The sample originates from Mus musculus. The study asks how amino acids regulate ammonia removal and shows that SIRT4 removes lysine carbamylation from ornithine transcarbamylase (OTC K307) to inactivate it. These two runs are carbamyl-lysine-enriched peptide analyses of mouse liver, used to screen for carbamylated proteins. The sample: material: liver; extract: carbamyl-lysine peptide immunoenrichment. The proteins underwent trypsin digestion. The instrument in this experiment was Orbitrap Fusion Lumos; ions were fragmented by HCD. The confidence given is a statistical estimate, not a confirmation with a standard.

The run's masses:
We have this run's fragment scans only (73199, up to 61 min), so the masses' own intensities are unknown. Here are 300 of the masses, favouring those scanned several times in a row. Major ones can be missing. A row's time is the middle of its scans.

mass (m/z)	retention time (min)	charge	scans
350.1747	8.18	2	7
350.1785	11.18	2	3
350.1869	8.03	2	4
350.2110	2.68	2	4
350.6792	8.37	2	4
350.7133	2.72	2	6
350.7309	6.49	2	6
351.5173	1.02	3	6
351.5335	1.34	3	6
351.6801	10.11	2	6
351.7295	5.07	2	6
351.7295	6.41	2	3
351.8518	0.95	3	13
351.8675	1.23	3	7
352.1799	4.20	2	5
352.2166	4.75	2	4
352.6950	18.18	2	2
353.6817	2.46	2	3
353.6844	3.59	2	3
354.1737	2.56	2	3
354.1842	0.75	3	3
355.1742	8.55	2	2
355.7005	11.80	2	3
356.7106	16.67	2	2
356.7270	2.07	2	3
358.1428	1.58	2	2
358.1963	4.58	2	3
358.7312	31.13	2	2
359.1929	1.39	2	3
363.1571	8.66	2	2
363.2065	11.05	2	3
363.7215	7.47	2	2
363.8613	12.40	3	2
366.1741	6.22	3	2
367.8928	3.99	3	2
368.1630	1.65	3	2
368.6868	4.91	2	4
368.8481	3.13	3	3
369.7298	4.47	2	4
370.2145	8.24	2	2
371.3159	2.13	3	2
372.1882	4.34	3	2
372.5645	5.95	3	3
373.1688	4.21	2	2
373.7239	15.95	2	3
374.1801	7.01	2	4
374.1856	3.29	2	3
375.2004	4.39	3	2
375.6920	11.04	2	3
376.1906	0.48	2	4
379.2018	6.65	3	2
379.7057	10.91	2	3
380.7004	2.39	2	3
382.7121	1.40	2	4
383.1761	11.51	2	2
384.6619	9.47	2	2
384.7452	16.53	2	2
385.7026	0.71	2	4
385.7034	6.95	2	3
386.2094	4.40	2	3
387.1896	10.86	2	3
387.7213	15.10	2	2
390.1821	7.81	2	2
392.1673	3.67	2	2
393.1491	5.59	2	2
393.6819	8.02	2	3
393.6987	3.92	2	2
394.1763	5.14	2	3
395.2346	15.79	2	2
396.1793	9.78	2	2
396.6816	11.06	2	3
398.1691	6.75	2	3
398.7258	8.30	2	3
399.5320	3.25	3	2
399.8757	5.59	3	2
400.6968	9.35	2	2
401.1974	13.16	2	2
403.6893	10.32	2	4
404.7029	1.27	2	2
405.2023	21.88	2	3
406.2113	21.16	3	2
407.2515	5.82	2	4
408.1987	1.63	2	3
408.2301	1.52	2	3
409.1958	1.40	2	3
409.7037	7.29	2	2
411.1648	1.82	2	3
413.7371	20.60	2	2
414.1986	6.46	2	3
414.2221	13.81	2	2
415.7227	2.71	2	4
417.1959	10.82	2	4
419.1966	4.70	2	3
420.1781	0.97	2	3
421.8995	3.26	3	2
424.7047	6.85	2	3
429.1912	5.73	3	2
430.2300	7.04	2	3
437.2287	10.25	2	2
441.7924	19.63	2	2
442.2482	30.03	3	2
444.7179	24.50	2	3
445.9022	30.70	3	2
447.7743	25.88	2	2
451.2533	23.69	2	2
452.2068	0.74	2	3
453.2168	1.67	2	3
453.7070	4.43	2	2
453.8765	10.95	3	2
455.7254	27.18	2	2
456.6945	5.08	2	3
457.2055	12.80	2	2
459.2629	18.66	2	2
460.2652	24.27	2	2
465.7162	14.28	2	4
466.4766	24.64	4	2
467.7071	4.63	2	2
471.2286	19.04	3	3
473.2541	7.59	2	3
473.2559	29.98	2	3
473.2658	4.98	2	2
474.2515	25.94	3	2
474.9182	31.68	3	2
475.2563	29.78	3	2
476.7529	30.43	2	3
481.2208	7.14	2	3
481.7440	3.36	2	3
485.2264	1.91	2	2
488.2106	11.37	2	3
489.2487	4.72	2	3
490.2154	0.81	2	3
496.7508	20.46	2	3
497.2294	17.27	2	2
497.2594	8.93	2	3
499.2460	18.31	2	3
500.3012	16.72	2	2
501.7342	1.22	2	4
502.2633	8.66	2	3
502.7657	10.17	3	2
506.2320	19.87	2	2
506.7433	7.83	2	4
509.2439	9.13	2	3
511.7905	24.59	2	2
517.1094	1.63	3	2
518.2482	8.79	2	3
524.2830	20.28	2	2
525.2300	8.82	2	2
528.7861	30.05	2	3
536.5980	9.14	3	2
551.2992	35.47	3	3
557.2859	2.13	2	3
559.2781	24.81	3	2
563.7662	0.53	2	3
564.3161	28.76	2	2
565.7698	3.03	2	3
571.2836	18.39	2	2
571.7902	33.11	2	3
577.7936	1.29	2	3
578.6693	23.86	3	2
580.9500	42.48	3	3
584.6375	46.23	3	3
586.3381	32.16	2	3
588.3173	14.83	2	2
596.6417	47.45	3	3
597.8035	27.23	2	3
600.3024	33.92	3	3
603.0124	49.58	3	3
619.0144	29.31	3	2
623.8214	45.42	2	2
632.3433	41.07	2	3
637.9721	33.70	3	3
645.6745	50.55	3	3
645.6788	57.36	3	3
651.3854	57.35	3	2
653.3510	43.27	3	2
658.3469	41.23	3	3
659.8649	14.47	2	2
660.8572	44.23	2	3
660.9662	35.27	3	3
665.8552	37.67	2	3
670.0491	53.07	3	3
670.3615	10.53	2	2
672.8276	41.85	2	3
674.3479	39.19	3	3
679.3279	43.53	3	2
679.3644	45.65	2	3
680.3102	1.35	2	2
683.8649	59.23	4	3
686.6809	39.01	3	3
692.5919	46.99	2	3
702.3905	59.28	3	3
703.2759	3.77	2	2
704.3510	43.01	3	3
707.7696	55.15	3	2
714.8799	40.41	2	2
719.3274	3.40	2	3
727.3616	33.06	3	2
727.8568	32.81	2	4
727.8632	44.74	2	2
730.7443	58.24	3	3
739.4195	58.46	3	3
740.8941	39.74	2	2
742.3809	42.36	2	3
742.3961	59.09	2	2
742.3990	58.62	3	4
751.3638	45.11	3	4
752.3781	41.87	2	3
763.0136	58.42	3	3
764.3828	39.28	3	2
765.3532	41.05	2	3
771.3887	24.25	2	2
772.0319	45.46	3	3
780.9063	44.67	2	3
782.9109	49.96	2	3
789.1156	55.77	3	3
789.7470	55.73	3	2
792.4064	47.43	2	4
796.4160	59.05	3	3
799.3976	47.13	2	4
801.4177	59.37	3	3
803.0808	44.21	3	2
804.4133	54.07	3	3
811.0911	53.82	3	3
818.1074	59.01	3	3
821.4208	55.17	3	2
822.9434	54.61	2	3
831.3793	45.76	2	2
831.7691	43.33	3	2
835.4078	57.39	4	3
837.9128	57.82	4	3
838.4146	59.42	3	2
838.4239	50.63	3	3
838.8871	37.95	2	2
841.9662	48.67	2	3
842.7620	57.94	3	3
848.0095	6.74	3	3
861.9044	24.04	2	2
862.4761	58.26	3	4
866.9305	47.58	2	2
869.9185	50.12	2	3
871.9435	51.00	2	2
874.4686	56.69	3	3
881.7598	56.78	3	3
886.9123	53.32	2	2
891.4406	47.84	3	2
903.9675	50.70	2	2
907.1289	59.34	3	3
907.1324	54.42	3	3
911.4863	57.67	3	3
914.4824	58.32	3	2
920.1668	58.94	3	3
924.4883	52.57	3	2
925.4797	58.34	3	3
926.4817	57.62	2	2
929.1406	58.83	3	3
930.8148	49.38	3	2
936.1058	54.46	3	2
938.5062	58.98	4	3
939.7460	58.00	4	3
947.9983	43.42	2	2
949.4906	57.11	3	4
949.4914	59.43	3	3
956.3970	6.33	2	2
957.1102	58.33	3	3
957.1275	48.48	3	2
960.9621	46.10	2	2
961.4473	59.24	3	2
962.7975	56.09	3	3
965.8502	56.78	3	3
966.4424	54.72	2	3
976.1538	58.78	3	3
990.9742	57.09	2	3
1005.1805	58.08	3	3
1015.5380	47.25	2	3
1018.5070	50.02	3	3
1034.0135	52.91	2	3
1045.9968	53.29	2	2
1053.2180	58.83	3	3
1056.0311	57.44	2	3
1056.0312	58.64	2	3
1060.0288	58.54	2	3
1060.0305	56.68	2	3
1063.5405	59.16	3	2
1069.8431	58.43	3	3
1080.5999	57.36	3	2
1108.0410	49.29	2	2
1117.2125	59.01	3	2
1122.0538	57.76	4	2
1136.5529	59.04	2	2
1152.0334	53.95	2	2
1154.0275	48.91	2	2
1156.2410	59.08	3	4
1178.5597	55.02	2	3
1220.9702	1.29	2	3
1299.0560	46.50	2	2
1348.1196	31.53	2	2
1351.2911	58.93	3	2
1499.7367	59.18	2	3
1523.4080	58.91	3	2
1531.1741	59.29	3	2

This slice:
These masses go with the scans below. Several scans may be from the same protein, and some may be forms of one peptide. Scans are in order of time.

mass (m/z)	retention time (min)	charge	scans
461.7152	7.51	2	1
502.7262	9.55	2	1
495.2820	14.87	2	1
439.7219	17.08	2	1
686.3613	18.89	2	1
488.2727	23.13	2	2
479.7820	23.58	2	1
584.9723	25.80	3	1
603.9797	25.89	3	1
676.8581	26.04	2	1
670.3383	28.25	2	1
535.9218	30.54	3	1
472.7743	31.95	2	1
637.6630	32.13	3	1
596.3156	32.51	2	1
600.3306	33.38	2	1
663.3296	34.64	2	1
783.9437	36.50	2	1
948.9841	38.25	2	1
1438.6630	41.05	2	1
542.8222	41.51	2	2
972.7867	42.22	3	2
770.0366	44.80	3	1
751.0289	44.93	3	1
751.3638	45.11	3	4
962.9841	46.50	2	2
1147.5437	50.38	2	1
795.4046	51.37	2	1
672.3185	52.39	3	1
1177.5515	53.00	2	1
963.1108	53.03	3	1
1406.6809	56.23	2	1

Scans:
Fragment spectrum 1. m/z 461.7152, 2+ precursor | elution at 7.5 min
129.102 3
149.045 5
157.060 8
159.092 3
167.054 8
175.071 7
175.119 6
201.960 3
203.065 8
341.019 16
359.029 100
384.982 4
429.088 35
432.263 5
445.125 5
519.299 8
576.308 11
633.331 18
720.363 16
Call: SDSGGSGSLR (99%)
Identified fragments:
ion	m/z
y1	175.119
y4	432.263
y6	576.308
y7	633.331
y8	720.363
b2	203.065
a2	175.071

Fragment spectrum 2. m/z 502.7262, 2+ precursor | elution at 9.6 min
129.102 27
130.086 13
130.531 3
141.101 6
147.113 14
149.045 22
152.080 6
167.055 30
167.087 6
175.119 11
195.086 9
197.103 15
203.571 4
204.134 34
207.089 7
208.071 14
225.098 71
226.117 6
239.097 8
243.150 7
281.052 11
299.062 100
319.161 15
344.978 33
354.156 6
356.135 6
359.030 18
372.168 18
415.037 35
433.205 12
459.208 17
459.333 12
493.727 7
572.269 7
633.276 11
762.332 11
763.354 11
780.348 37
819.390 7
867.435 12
Call: SHFEANN(+0.98)GK (98%)
Identified fragments:
ion	m/z
y1	147.113
y2	204.134
y3	319.161
y4	433.205
y6	633.276
y7	780.348
y8²⁺	459.208
b2	225.098
b3	372.168
y1-H2O	129.102
y1-NH3	130.086
y7-H2O	762.332
b2-H2O	207.089
b3-H2O	354.156
a2	197.103
p-H2O²⁺	493.727

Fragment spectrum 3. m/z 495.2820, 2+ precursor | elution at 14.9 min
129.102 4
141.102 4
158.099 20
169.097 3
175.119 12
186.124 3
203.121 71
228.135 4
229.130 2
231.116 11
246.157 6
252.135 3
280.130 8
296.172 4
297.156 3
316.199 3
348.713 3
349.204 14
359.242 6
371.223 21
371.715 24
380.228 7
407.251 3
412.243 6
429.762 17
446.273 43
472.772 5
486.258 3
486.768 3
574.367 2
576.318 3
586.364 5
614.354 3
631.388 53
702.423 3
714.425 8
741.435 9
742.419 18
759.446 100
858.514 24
Call: MVQK(+57.02)SLAR (90%)
Identified fragments:
ion	m/z
y1	175.119
y2	246.157
y3	359.242
y4	446.273
y5	631.388
y5²⁺	316.199
y6	759.446
y6²⁺	380.228
y7	858.514
y7²⁺	429.762
b2	231.116
y2-NH3	229.130
y6-H2O	741.435
y6-NH3	742.419
y6-H2O²⁺	371.223
y6-NH3²⁺	371.715
a2	203.121
p-NH3²⁺	486.768
internal VQ	228.135

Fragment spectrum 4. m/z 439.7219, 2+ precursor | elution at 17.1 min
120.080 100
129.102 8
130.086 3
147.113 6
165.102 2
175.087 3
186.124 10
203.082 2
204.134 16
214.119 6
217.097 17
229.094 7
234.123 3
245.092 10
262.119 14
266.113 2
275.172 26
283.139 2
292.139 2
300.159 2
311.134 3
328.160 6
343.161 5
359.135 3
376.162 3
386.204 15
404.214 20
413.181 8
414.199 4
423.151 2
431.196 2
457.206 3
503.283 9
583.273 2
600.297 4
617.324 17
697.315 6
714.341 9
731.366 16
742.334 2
Call: FNNVEAGK (99%)
Identified fragments:
ion	m/z
y1	147.113
y2	204.134
y3	275.172
y4	404.214
y5	503.283
y6	617.324
y7	731.366
b2	262.119
b3	376.162
y1-H2O	129.102
y1-NH3	130.086
y2-H2O	186.124
y4-H2O	386.204
y6-NH3	600.297
y6-H2O²⁺	300.159
y7-NH3	714.341
b2-NH3	245.092
b3-NH3	359.135
a2	234.123
internal NV	214.119
internal NN	229.094
internal NNV	328.160
internal NVE	343.161
internal NVEA	414.199
internal NNVE	457.206
immonium F	120.080

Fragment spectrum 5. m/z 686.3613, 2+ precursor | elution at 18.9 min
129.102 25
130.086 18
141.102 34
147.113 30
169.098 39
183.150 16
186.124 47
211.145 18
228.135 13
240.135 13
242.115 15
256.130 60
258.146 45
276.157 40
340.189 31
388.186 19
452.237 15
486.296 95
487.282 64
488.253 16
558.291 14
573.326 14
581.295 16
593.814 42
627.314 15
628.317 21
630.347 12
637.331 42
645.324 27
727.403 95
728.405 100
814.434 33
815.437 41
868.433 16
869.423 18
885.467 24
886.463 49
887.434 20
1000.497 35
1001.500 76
Call: VSK(+57.02)DASPGSPLEK (70%); other (30%)
Identified fragments:
ion	m/z
y1	147.113
y2	276.157
y4	486.296
y5	573.326
y6	630.347
y7	727.403
y8	814.434
y9	885.467
y10	1000.497
b5	558.291
b6	645.324
y1-H2O	129.102
y1-NH3	130.086
y2-H2O	258.146
y12-NH3²⁺	628.317
b2-H2O	169.098
b6-H2O	627.314
internal PL-CO	183.150
internal PL	211.145
internal SPG	242.115
internal ASP	256.130
internal PLE	340.189
internal SK(+57.02)D	388.186
internal PGSPLE	581.295

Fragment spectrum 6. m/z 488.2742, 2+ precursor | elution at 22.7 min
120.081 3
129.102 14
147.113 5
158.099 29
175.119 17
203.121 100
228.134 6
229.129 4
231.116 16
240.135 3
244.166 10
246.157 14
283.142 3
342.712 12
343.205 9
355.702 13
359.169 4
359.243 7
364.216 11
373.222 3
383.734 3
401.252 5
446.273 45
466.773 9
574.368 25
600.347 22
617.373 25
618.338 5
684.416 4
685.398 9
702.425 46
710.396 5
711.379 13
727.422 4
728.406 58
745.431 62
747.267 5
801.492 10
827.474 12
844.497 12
Compared with scan 3, this peptide measures about 14.02 Da lighter. Shared peaks include that scan's b2, y1, y2, y3 and y4. Moved by the same mass, divided by the ion's charge: that scan's y5 to 617.373, y6 to 745.431, y6²⁺ to 373.222, y7 to 844.497.
Call: MVQK(+43.01)SLAR (90%)
Identified fragments:
ion	m/z
y1	175.119
y2	246.157
y3	359.243
y4	446.273
y5	617.373
y6	745.431
y6²⁺	373.222
y7	844.497
b2	231.116
b3	359.169
y2-NH3	229.129
y5-NH3	600.347
y6-H2O	727.422
y6-NH3	728.406
y6-H2O²⁺	364.216
y7-NH3	827.474
a2	203.121
internal VQ	228.134

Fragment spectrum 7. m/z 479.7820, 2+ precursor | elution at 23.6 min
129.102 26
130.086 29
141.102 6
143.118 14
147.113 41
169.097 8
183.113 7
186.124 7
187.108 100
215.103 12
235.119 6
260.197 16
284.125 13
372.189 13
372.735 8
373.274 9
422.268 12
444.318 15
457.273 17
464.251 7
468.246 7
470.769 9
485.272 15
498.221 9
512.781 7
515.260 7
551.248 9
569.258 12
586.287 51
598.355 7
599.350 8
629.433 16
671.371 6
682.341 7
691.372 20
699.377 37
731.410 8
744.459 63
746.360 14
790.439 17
Call: DVDK(+57.02)ALLK (90%)
Identified fragments:
ion	m/z
y1	147.113
y2	260.197
y4	444.318
y5	629.433
y6	744.459
y6²⁺	372.735
y7²⁺	422.268
b2	215.103
b5	586.287
y1-H2O	129.102
y1-NH3	130.086
b4-NH3	498.221
b5-NH3	569.258
b6-NH3	682.341
a2	187.108
internal DK(+57.02)A	372.189
internal DK(+57.02)AL	485.272

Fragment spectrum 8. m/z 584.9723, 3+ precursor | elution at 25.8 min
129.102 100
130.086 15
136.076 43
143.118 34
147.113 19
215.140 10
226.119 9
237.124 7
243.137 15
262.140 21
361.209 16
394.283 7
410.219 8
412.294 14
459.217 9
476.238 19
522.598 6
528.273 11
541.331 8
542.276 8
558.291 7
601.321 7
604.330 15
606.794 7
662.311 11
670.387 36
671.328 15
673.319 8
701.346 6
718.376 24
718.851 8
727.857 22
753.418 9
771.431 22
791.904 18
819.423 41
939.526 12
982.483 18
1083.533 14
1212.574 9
Call: GLKLEETYTNKDVDK (99%)
Identified fragments:
ion	m/z
y1	147.113
y2	262.140
y3	361.209
y4	476.238
y5	604.330
y6	718.376
y7	819.423
y7²⁺	410.219
y8	982.483
y9	1083.533
y9²⁺	542.276
y10	1212.574
y10²⁺	606.794
y12²⁺	727.857
y13²⁺	791.904
y13³⁺	528.273
b4	412.294
b5	541.331
b6	670.387
b7	771.431
y1-H2O	129.102
y1-NH3	130.086
y4-NH3	459.217
y6-NH3	701.346
y11-H2O²⁺	662.311
y12-H2O²⁺	718.851
b4-H2O	394.283
b7-H2O	753.418
a2	143.118
internal LE-CO	215.140
internal LE	243.137
immonium Y	136.076

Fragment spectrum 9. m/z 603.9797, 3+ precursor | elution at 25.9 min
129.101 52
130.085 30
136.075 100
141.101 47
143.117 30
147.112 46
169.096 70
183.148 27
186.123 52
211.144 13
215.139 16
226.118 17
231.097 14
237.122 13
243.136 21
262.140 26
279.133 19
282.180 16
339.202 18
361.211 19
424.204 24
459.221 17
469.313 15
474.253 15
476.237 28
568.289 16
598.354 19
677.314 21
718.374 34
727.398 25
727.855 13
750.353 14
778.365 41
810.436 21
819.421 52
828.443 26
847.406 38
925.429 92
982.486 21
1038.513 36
Relative to scan 8, this peptide measures about 57.02 Da heavier. The peaks in common include that scan's y1, y2, y3, y4, y6, y7, y8 and y12²⁺. Moved by the same mass: that scan's b4 to 469.313, b5 to 598.354, b6 to 727.398, b7 to 828.443.
Call: GLK(+57.02)LEETYTNKDVDK (65%); (+57.02)-GLKLEETYTNKDVDK (5%); other (30%)
Too few site-determining ions to place the modification firmly.
Identified fragments, taking the likeliest candidate:
ion	m/z
y1	147.112
y2	262.140
y3	361.211
y4	476.237
y6	718.374
y7	819.421
y8	982.486
y12²⁺	727.855
b4	469.313
b5	598.354
b6	727.398
b7	828.443
y1-H2O	129.101
y1-NH3	130.085
b3-NH3	339.202
b7-H2O	810.436
a2	143.117
internal LE-CO	215.139
internal ET	231.097
internal LE	243.136
internal TNKD	459.221
immonium Y	136.075

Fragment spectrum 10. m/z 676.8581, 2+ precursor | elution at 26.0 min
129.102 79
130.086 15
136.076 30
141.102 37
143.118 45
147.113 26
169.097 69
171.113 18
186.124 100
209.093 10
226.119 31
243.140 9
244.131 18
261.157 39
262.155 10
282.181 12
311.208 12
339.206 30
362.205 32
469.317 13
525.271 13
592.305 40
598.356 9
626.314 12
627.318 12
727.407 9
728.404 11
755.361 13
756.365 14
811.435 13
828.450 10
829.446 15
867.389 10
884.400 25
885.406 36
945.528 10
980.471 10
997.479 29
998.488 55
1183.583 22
Call: GLK(+57.02)LEETYTNK (90%)
Identified fragments:
ion	m/z
y1	147.113
y2	261.157
y3	362.205
y4	525.271
y5	626.314
y6	755.361
y7	884.400
y8	997.479
b2	171.113
b4	469.317
b5	598.356
b6	727.407
b7	828.450
y1-H2O	129.102
y1-NH3	130.086
y2-NH3	244.131
y7-NH3	867.389
y8-NH3	980.471
b3-NH3	339.206
b7-NH3	811.435
a2	143.118
immonium Y	136.076

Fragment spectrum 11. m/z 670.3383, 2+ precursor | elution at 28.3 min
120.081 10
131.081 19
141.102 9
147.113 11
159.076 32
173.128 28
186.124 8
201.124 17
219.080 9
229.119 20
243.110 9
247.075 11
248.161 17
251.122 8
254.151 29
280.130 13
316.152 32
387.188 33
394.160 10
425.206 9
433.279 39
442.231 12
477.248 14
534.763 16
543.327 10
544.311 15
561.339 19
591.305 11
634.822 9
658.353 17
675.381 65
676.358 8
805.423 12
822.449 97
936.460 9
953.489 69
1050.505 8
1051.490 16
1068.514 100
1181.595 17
Call: ASLDMFNQK(+57.02)TK (90%)
Identified fragments:
ion	m/z
y1	147.113
y2	248.161
y3	433.279
y4	561.339
y5	675.381
y6	822.449
y7	953.489
y7²⁺	477.248
y8	1068.514
y8²⁺	534.763
y9	1181.595
y9²⁺	591.305
y10²⁺	634.822
b2	159.076
b4	387.188
y4-H2O	543.327
y4-NH3	544.311
y5-NH3	658.353
y6-NH3	805.423
y7-NH3	936.460
y8-H2O	1050.505
y8-NH3	1051.490
b3-H2O	254.151
a2	131.081
internal SL-CO	173.128
internal SL	201.124
internal DM-CO	219.080
internal LD	229.119
internal NQ	243.110
internal DM	247.075
internal SLD	316.152
immonium F	120.081

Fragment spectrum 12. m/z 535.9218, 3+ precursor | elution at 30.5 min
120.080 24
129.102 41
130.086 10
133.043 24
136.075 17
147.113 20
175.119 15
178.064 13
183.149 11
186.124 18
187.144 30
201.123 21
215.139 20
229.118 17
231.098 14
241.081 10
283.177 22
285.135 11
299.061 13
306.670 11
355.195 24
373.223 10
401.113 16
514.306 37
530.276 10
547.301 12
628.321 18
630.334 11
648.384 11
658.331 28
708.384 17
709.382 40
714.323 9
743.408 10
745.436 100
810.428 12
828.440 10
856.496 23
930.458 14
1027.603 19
Call: EEC(+57.02)C(+57.02)PGKPLNVFR (90%)
Identified fragments:
ion	m/z
y1	175.119
y5	648.384
y6	745.436
y6²⁺	373.223
y9	1027.603
y9²⁺	514.306
y7-NH3	856.496
b2-H2O	241.081
b3-H2O	401.113
a2	231.098
internal PGK	283.177
immonium F	120.080
immonium C(cam)	133.043

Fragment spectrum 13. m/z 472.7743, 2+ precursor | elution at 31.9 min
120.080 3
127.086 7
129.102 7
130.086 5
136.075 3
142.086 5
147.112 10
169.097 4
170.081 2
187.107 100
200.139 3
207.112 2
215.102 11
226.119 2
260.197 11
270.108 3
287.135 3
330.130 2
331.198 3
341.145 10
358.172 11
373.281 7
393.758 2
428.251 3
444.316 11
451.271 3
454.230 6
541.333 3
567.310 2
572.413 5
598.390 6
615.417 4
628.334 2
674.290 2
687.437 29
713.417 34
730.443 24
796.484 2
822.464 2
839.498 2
Compared with scan 7, the neutral mass is about 14.02 Da lighter. The peaks in common include scan 7's b2, y1, y2 and y4. Moved by the same mass: scan 7's y5 to 615.417, y6 to 730.443.
Call: DVDK(+43.01)ALLK (90%)
Identified fragments:
ion	m/z
y1	147.112
y2	260.197
y3	373.281
y4	444.316
y5	615.417
y6	730.443
b2	215.102
b3	330.130
y1-H2O	129.102
y1-NH3	130.086
y5-NH3	598.390
y6-NH3	713.417
a2	187.107
internal DK(+43.01)	287.135
internal DK(+43.01)A	358.172

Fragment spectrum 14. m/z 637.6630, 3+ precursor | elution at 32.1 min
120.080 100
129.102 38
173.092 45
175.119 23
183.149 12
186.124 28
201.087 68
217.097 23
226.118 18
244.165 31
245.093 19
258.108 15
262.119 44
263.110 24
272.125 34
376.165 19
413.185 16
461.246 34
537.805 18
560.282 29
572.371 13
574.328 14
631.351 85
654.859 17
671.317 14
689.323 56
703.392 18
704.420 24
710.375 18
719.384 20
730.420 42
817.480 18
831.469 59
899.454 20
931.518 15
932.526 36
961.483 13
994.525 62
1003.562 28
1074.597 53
Call: FNNVEAGK(+57.02)YTVGLGQTR (70%); other (30%)
Identified fragments:
ion	m/z
y1	175.119
y4	461.246
y5	574.328
y6	631.351
y7	730.420
y8	831.469
y9	994.525
b2	262.119
b3	376.165
b2-NH3	245.093
internal EA-CO	173.092
internal EA	201.087
internal EAG	258.108
immonium F	120.080

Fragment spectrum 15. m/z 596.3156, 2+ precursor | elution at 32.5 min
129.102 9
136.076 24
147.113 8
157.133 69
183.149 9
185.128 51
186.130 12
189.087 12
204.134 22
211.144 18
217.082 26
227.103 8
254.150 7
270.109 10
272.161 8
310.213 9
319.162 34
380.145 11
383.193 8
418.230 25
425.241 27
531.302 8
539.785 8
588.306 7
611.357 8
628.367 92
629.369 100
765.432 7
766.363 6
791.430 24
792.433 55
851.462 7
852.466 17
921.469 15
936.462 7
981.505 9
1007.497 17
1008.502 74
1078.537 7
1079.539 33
Call: LASEYPLVDGK (99%)
Identified fragments:
ion	m/z
y1	147.113
y2	204.134
y3	319.162
y4	418.230
y6	628.367
y7	791.430
y9	1007.497
y10	1078.537
b2	185.128
b3	272.161
y1-H2O	129.102
b3-H2O	254.150
b4-H2O	383.193
a2	157.133
internal PL-CO	183.149
internal SE-CO	189.087
internal PL	211.144
internal SE	217.082
internal PLV	310.213
internal SEY	380.145
internal PLVD	425.241
immonium Y	136.076
b2 13C	186.130

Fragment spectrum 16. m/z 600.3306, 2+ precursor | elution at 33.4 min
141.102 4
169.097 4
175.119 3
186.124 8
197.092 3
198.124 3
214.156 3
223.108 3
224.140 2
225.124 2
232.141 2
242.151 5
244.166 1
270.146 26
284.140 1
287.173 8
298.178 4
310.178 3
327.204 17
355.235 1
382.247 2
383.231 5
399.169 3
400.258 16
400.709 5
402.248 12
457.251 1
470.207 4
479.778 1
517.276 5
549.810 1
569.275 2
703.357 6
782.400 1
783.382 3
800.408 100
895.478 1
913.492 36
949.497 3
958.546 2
Call: TK(+57.02)LPWDAVGR (90%)
Identified fragments:
ion	m/z
y1	175.119
y2	232.141
y4	402.248
y5	517.276
y6	703.357
y7	800.408
y7²⁺	400.709
y8	913.492
y8²⁺	457.251
y9²⁺	549.810
b2	287.173
b3	400.258
y7-H2O	782.400
y7-NH3	783.382
y8-H2O	895.478
b2-NH3	270.146
b3-H2O	382.247
b3-NH3	383.231
internal PW	284.140
internal PWD	399.169
internal PWDA	470.207
internal PWDAV	569.275

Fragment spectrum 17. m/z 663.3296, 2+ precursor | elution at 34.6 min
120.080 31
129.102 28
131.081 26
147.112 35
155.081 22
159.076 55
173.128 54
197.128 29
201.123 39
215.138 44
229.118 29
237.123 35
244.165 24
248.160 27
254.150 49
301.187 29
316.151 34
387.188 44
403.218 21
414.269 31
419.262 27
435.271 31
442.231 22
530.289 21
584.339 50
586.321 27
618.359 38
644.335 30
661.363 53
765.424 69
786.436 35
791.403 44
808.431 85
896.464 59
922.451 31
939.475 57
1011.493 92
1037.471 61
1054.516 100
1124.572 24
Compared with scan 11, the neutral mass is about 14.02 Da lighter. Recurring here: scan 11's b2, b4, y1 and y2. Moved by the same mass: that scan's y3 to 419.262, y5 to 661.363, y6 to 808.431, y7 to 939.475, y8 to 1054.516.
Call: ASLDMFNQK(+43.01)TK (90%)
Identified fragments:
ion	m/z
y1	147.112
y2	248.160
y3	419.262
y5	661.363
y6	808.431
y7	939.475
y8	1054.516
b2	159.076
b4	387.188
y1-H2O	129.102
y4-NH3	530.289
y5-NH3	644.335
y6-NH3	791.403
y7-NH3	922.451
y8-NH3	1037.471
b3-H2O	254.150
a2	131.081
a3	244.165
internal SL-CO	173.128
internal SL	201.123
internal LD	229.118
internal SLD	316.151
immonium F	120.080

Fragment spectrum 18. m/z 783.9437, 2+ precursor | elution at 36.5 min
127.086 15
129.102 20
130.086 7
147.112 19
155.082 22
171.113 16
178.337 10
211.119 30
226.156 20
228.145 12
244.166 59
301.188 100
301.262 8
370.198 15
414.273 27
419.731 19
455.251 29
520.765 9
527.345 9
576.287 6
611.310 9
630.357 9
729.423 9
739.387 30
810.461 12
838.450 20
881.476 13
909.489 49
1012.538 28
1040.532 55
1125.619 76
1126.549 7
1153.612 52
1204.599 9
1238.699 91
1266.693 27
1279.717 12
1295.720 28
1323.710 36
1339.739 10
Call: ARPTGGAGAVAMLIGPK (99%)
Identified fragments:
ion	m/z
y1	147.112
y2	244.166
y3	301.188
y4	414.273
y5	527.345
y7	729.423
y15	1339.739
b2	228.145
b9	739.387
b9²⁺	370.198
b10	838.450
b10²⁺	419.731
b11	909.489
b11²⁺	455.251
b12	1040.532
b12²⁺	520.765
b13	1153.612
b14	1266.693
b15	1323.710
y1-H2O	129.102
y1-NH3	130.086
y2-H2O	226.156
b2-NH3	211.119
a10	810.461
a12	1012.538
a13	1125.619
a14	1238.699
a15	1295.720
internal GP-CO	127.086
internal GP	155.082
internal AV	171.113

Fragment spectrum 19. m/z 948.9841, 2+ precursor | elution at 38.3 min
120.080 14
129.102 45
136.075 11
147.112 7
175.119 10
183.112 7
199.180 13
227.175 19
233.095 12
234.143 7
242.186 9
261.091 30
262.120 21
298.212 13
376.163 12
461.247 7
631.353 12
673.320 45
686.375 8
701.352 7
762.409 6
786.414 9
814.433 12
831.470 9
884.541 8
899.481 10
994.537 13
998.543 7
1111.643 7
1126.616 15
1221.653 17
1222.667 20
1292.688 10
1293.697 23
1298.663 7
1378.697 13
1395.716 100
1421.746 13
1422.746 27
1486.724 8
Against scan 4, the neutral mass is about 1018.52 Da heavier. Shared peaks include scan 4's b2 and b3. Moved by the same mass: that scan's y2 to 1222.667 (y11 here), y3 to 1293.697 (y12 here), y4 to 1422.746 (y13 here).
Call: FNNVEAGK(+43.01)YTVGLGQTR (85%); other (15%)
Identified fragments:
ion	m/z
y1	175.119
y4	461.247
y6	631.353
y8	831.470
y9	994.537
y11	1222.667
y12	1293.697
y13	1422.746
b2	262.120
b3	376.163
immonium F	120.080
immonium Y	136.075

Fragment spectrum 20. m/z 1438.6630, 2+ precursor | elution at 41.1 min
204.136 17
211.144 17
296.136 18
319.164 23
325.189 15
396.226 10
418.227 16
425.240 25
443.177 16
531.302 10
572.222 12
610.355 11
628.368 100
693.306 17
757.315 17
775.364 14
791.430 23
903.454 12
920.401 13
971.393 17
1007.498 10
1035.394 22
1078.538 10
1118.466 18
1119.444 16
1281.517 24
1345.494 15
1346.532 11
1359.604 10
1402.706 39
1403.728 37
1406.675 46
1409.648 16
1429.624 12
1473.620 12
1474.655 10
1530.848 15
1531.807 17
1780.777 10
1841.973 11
Compared with scan 15, this peptide measures about 1684.69 Da heavier. Recurring here: that scan's y2, y3, y4, y6, y7, y9 and y10.
Call: GTHM(+15.99)ENAYDFYKPN(+0.98)LASEYPLVDGK (85%); GTHM(+15.99)ENAYDFYKPNLASEYPLVDGK via the M+1 peak (10%)
Either deamidation, or the instrument picked a heavier isotope.
Identified fragments, taking the likeliest candidate:
ion	m/z
y2	204.136
y3	319.164
y4	418.227
y6	628.368
y7	791.430
y9	1007.498
y10	1078.538
y13	1403.728
y14	1531.807
y23²⁺	1359.604
b3	296.136
b4	443.177
b5	572.222
b9	1035.394
b11	1345.494
b12	1473.620
y6-H2O	610.355
y8-NH3	903.454
b9-CH4SO	971.393
b11-CH4SO	1281.517
b15-H2O	1780.777
internal PL	211.144
internal PLVD	425.240

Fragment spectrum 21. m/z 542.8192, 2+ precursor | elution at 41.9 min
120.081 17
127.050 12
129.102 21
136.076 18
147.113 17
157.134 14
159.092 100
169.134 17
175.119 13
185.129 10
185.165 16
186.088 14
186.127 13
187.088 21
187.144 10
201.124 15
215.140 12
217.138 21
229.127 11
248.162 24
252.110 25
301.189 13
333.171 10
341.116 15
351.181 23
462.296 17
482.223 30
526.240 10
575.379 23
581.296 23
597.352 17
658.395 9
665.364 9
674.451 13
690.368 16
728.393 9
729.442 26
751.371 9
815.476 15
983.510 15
Call: GAGAVAMLIGPK (70%); other (30%)
Identified fragments:
ion	m/z
y1	147.113
y3	301.189
y6	658.395
y7	729.442
b3	186.088
y1-H2O	129.102

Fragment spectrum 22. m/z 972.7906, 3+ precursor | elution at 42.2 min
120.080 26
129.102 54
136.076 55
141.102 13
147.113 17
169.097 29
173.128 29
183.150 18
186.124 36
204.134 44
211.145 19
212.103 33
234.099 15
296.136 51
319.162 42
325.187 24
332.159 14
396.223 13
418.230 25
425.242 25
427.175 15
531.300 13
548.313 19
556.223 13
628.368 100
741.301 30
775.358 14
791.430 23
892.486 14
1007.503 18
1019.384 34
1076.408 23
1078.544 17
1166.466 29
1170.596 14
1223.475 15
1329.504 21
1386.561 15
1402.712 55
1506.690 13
Call: unassigned

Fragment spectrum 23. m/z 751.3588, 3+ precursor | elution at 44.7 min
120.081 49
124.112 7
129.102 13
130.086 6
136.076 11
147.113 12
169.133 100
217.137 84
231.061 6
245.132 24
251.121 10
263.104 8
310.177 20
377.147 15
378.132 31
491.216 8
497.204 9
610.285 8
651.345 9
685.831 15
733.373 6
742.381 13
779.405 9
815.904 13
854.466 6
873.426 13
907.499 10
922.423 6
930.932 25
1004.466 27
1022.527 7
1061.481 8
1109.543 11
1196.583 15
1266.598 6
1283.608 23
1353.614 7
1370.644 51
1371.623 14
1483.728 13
Call: LMFN(+0.98)DFLSSSSDKQNNLYK (98%)
Identified fragments:
ion	m/z
y1	147.113
y2	310.177
y5	651.345
y6	779.405
y7	907.499
y8	1022.527
y9	1109.543
y10	1196.583
y11	1283.608
y12	1370.644
y12²⁺	685.831
y13	1483.728
y13²⁺	742.381
y14²⁺	815.904
y15²⁺	873.426
y16²⁺	930.932
y17²⁺	1004.466
b2	245.132
y1-H2O	129.102
y1-NH3	130.086
y11-NH3	1266.598
y12-NH3	1353.614
y13-H2O²⁺	733.373
y16-NH3²⁺	922.423
y18-NH3²⁺	1061.481
a2	217.137
internal N(+0.98)D	231.061
internal FN(+0.98)	263.104
internal FN(+0.98)D	378.132
internal N(+0.98)DFL	491.216
immonium F	120.081
immonium Y	136.076

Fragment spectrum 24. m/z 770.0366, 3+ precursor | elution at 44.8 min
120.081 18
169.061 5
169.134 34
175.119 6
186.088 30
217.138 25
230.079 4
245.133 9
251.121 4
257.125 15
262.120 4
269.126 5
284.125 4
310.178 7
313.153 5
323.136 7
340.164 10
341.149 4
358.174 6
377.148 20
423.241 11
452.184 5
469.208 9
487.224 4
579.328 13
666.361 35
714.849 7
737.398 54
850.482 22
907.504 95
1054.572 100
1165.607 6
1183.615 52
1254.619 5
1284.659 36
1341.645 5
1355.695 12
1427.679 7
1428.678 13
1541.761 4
Call: LMFNDFLSSSSDK(+57.02)QNNLYK (35%); other (65%)
Identified fragments:
ion	m/z
y2	310.178
y12	1427.679
b2	245.133
a2	217.138
immonium F	120.081
y12 13C	1428.678

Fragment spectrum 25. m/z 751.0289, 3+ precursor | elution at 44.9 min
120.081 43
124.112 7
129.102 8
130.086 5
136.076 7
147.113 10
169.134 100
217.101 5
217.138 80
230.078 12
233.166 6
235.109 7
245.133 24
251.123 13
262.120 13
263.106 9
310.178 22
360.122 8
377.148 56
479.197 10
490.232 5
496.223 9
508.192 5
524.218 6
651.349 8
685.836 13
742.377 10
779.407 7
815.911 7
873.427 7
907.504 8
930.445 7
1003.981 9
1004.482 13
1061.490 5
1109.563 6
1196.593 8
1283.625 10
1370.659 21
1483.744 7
Relative to scan 23, the neutral mass is about 0.99 Da lighter. Recurring here: scan 23's y10, y11, y12, y12²⁺, y13, y13²⁺, y14²⁺ and y15²⁺. Moved by the same mass, divided by the ion's charge: that scan's y16²⁺ to 930.445, y17²⁺ to 1003.981.
Call: LMFNDFLSSSSDKQNNLYK (99%)
Identified fragments:
ion	m/z
y1	147.113
y2	310.178
y5	651.349
y6	779.407
y7	907.504
y9	1109.563
y10	1196.593
y11	1283.625
y12	1370.659
y12²⁺	685.836
y13	1483.744
y13²⁺	742.377
y14²⁺	815.911
y15²⁺	873.427
y16²⁺	930.445
y17²⁺	1003.981
b2	245.133
y1-H2O	129.102
y1-NH3	130.086
a2	217.138
internal ND	230.078
internal DF-CO	235.109
internal FN	262.120
internal DF	263.106
internal FND	377.148
internal NDFL	490.232
internal MFND	508.192
internal FNDF	524.218
immonium F	120.081
immonium Y	136.076
y17²⁺ 13C	1004.482

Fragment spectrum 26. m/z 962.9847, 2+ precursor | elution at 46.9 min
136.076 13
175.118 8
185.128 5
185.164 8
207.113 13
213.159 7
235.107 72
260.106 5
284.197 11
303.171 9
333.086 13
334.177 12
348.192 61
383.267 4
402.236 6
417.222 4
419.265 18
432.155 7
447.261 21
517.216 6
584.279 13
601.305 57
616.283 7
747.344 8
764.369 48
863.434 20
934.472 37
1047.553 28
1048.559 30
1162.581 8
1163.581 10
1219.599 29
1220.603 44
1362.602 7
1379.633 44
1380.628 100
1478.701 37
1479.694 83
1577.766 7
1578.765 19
Call: YALVVC(+57.02)GDIAVYPSGNAR (99%)
Identified fragments:
ion	m/z
y1	175.118
y4	417.222
y6	601.305
y7	764.369
y8	863.434
y9	934.472
y10	1047.553
y11	1162.581
y12	1219.599
y13	1379.633
y14	1478.701
y15	1577.766
b2	235.107
b3	348.192
b4	447.261
y6-NH3	584.279
y7-NH3	747.344
y13-NH3	1362.602
a2	207.113
a4	419.265
internal AL	185.128
internal LV-CO	185.164
internal LV	213.159
internal VC(+57.02)	260.106
internal ALV	284.197
internal C(+57.02)GD	333.086
internal AVY	334.177
internal ALVV	383.267
internal VC(+57.02)GD	432.155
immonium Y	136.076
y10 13C	1048.559
y11 13C	1163.581
y12 13C	1220.603

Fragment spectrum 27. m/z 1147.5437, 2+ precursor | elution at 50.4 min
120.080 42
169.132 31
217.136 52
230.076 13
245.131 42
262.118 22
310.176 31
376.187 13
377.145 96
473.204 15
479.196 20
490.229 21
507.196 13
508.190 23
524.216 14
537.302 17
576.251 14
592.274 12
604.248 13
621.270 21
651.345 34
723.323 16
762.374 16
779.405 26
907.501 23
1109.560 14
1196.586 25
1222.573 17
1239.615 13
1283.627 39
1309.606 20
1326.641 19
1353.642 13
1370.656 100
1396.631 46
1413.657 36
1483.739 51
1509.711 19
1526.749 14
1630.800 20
Call: no confident match

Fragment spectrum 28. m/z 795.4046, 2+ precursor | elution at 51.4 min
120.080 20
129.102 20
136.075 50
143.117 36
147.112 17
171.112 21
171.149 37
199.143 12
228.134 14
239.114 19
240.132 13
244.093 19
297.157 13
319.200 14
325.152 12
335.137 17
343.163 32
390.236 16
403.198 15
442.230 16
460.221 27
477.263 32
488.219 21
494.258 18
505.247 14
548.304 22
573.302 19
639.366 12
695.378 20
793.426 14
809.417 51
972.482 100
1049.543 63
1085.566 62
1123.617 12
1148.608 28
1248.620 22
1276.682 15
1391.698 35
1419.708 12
Call: GLGNYLYNFASAATK (99%)
Identified fragments:
ion	m/z
y1	147.112
y3	319.200
y4	390.236
y5	477.263
y6	548.304
y7	695.378
y8	809.417
y9	972.482
y10	1085.566
y11	1248.620
y13	1419.708
b2	171.112
b3	228.134
b5	505.247
y1-H2O	129.102
b4-NH3	325.152
b5-NH3	488.219
a2	143.117
internal GNY	335.137
immonium F	120.080
immonium Y	136.075

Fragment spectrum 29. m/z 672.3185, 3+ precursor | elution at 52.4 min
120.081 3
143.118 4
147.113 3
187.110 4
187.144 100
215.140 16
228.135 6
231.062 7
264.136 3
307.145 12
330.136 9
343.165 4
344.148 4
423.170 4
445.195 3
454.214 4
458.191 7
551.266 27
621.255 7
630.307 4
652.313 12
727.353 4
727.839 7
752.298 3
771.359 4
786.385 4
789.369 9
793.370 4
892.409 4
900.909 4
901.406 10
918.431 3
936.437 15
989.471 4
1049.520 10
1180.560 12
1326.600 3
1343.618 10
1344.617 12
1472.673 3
Call: TLDDVQYMIFHTPFC(+57.02)K (99%)
Identified fragments:
ion	m/z
y1	147.113
y2	307.145
y3	454.214
y4	551.266
y5	652.313
y6	789.369
y7	936.437
y8	1049.520
y9	1180.560
y10	1343.618
y14²⁺	900.909
b2	215.140
b4	445.195
y6-H2O	771.359
y7-H2O	918.431
y10-NH3	1326.600
y11-H2O²⁺	727.353
y11-NH3²⁺	727.839
y14-NH3²⁺	892.409
a2	187.144
internal VQ	228.135
internal DD	231.062
internal LDD	344.148
internal QYM	423.170
internal DDVQ	458.191
immonium F	120.081
y10 13C	1344.617

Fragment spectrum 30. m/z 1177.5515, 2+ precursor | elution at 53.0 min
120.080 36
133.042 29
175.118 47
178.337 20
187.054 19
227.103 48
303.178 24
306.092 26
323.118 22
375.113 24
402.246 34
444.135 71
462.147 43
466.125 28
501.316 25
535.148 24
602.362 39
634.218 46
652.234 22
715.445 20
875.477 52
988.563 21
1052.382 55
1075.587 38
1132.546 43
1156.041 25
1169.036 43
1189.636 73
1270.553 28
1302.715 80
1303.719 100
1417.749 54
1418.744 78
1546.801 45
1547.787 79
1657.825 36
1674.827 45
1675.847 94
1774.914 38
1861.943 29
Call: M(+15.99)GFC(+57.02)S(-18.01)VQEDINSLC(+57.02)LTVVQR (80%); other (20%)
Identified fragments:
ion	m/z
y1	175.118
y2	303.178
y3	402.246
y4	501.316
y5	602.362
y6	715.445
y7	875.477
y8	988.563
y9	1075.587
y10	1189.636
y11	1302.715
y12	1417.749
y13	1546.801
b9	1052.382
y14-NH3	1657.825
b2-H2O	187.054
p-NH3²⁺	1169.036
immonium F	120.080
immonium C(cam)	133.042
y11 13C	1303.719
y12 13C	1418.744

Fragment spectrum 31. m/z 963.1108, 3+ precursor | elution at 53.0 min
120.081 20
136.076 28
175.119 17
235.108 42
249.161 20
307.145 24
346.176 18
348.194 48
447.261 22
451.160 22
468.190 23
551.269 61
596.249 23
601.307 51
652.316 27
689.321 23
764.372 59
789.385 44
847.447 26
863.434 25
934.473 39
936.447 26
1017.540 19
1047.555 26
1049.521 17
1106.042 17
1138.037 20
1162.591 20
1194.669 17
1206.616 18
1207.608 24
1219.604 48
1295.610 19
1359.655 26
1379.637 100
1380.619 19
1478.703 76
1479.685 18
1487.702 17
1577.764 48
Relative to scan 29, this peptide measures about 872.38 Da heavier. Shared peaks include scan 29's y2, y4, y5, y6, y7 and y8.
Call: QAGNNQPFTLDDVQYM(+15.99)IFHTPFC(+57.02)K (90%)
Identified fragments:
ion	m/z
y2	307.145
y4	551.269
y5	652.316
y6	789.385
y7	936.447
y8	1049.521
y11	1487.702
y18²⁺	1138.037
y18-CH4SO²⁺	1106.042
b5-NH3	468.190
b6-NH3	596.249
internal PFT	346.176
internal PFTLDD	689.321
immonium F	120.081
immonium Y	136.076

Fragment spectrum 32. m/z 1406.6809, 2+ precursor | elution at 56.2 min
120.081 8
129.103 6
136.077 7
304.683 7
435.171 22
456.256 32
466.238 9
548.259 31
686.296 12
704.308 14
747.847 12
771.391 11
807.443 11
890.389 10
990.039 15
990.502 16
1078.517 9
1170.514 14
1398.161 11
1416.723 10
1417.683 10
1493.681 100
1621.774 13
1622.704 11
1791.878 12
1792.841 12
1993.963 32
Call: (+42.01)-MFGGLSSWLGLKPPEGAAAEGEEPPSR (90%)
Identified fragments:
ion	m/z
y4	456.256
y15	1493.681
y16	1621.774
y18	1791.878
b4	435.171
b5	548.259
b10	1078.517
b13	1416.723
b7-H2O	704.308
b8-H2O	890.389
p-NH3²⁺	1398.161
immonium F	120.081

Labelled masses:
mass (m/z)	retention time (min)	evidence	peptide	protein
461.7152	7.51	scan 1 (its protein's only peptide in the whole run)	SDSGGSGSLR	Fcho2 (rests on one peptide)
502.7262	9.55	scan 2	SHFEANN(+0.98)GK	Lars1
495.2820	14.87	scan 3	MVQK(+57.02)SLAR	Hmgcs2
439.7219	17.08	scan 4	FNNVEAGK	Hmgcs2
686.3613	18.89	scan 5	VSK(+57.02)DASPGSPLEK (uncertain)	Hmgcs2, if the peptide is right
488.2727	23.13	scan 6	MVQK(+43.01)SLAR	Hmgcs2
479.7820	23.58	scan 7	DVDK(+57.02)ALLK	Hmgcs2
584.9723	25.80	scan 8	GLKLEETYTNKDVDK	Hmgcs2
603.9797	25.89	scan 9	GLK(+57.02)LEETYTNKDVDK (uncertain)	Hmgcs2, if the peptide is right
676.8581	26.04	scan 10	GLK(+57.02)LEETYTNK	Hmgcs2
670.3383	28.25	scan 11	ASLDMFNQK(+57.02)TK	Hmgcs2
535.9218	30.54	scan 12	EEC(+57.02)C(+57.02)PGKPLNVFR	Lars1
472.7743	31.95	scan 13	DVDK(+43.01)ALLK	Hmgcs2
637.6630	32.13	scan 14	FNNVEAGK(+57.02)YTVGLGQTR (uncertain)	Hmgcs2, if the peptide is right
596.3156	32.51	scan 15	LASEYPLVDGK	Hmgcs2
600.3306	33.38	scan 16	TK(+57.02)LPWDAVGR	Hmgcs2
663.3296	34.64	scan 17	ASLDMFNQK(+43.01)TK	Hmgcs2
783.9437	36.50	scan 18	ARPTGGAGAVAMLIGPK	Hmgcs2
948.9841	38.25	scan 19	FNNVEAGK(+43.01)YTVGLGQTR	Hmgcs2
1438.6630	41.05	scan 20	GTHM(+15.99)ENAYDFYKPN(+0.98)LASEYPLVDGK	Hmgcs2
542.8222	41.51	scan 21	GAGAVAMLIGPK (uncertain)	Hmgcs2, if the peptide is right
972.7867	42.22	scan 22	unknown	-
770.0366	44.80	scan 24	LMFNDFLSSSSDK(+57.02)QNNLYK (only a guess)	Hmgcs2, if the peptide is right
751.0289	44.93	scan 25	LMFNDFLSSSSDKQNNLYK	Hmgcs2
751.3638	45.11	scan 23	LMFN(+0.98)DFLSSSSDKQNNLYK	Hmgcs2
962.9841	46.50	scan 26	YALVVC(+57.02)GDIAVYPSGNAR	Hmgcs2
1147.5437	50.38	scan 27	unknown	-
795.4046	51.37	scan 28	GLGNYLYNFASAATK	Syap1
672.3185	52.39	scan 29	TLDDVQYMIFHTPFC(+57.02)K	Hmgcs2
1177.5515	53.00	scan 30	M(+15.99)GFC(+57.02)S(-18.01)VQEDINSLC(+57.02)LTVVQR (uncertain)	Hmgcs2, if the peptide is right
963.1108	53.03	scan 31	QAGNNQPFTLDDVQYM(+15.99)IFHTPFC(+57.02)K	Hmgcs2
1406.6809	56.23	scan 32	(+42.01)-MFGGLSSWLGLKPPEGAAAEGEEPPSR	Syap1

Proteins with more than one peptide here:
- Scans 2 and 12: 2 peptides of Leucine--tRNA ligase, cytoplasmic (Lars1, Q8BMJ2). These scans cover residues 959-967 and 1052-1064 of its 1178 residues.
- Scans 3, 4, 6, 7, 8, 10, 11, 13, 15, 16, 17, 18, 19, 20, 23, 25, 26, 29 and 31: 15 peptides of Hydroxymethylglutaryl-CoA synthase, mitochondrial (Hmgcs2, P54869). These scans cover residues 76-92, 117-126, 189-221, 232-256, 283-333 and 340-369 of its 508 residues. Scans 5, 9, 14, 21, 24 and 30 may belong here too.
- Scans 28 and 32: 2 peptides of Synapse-associated protein 1 (Syap1, Q9D5V6). These scans cover residues 1-27 and 70-84 of its 365 residues.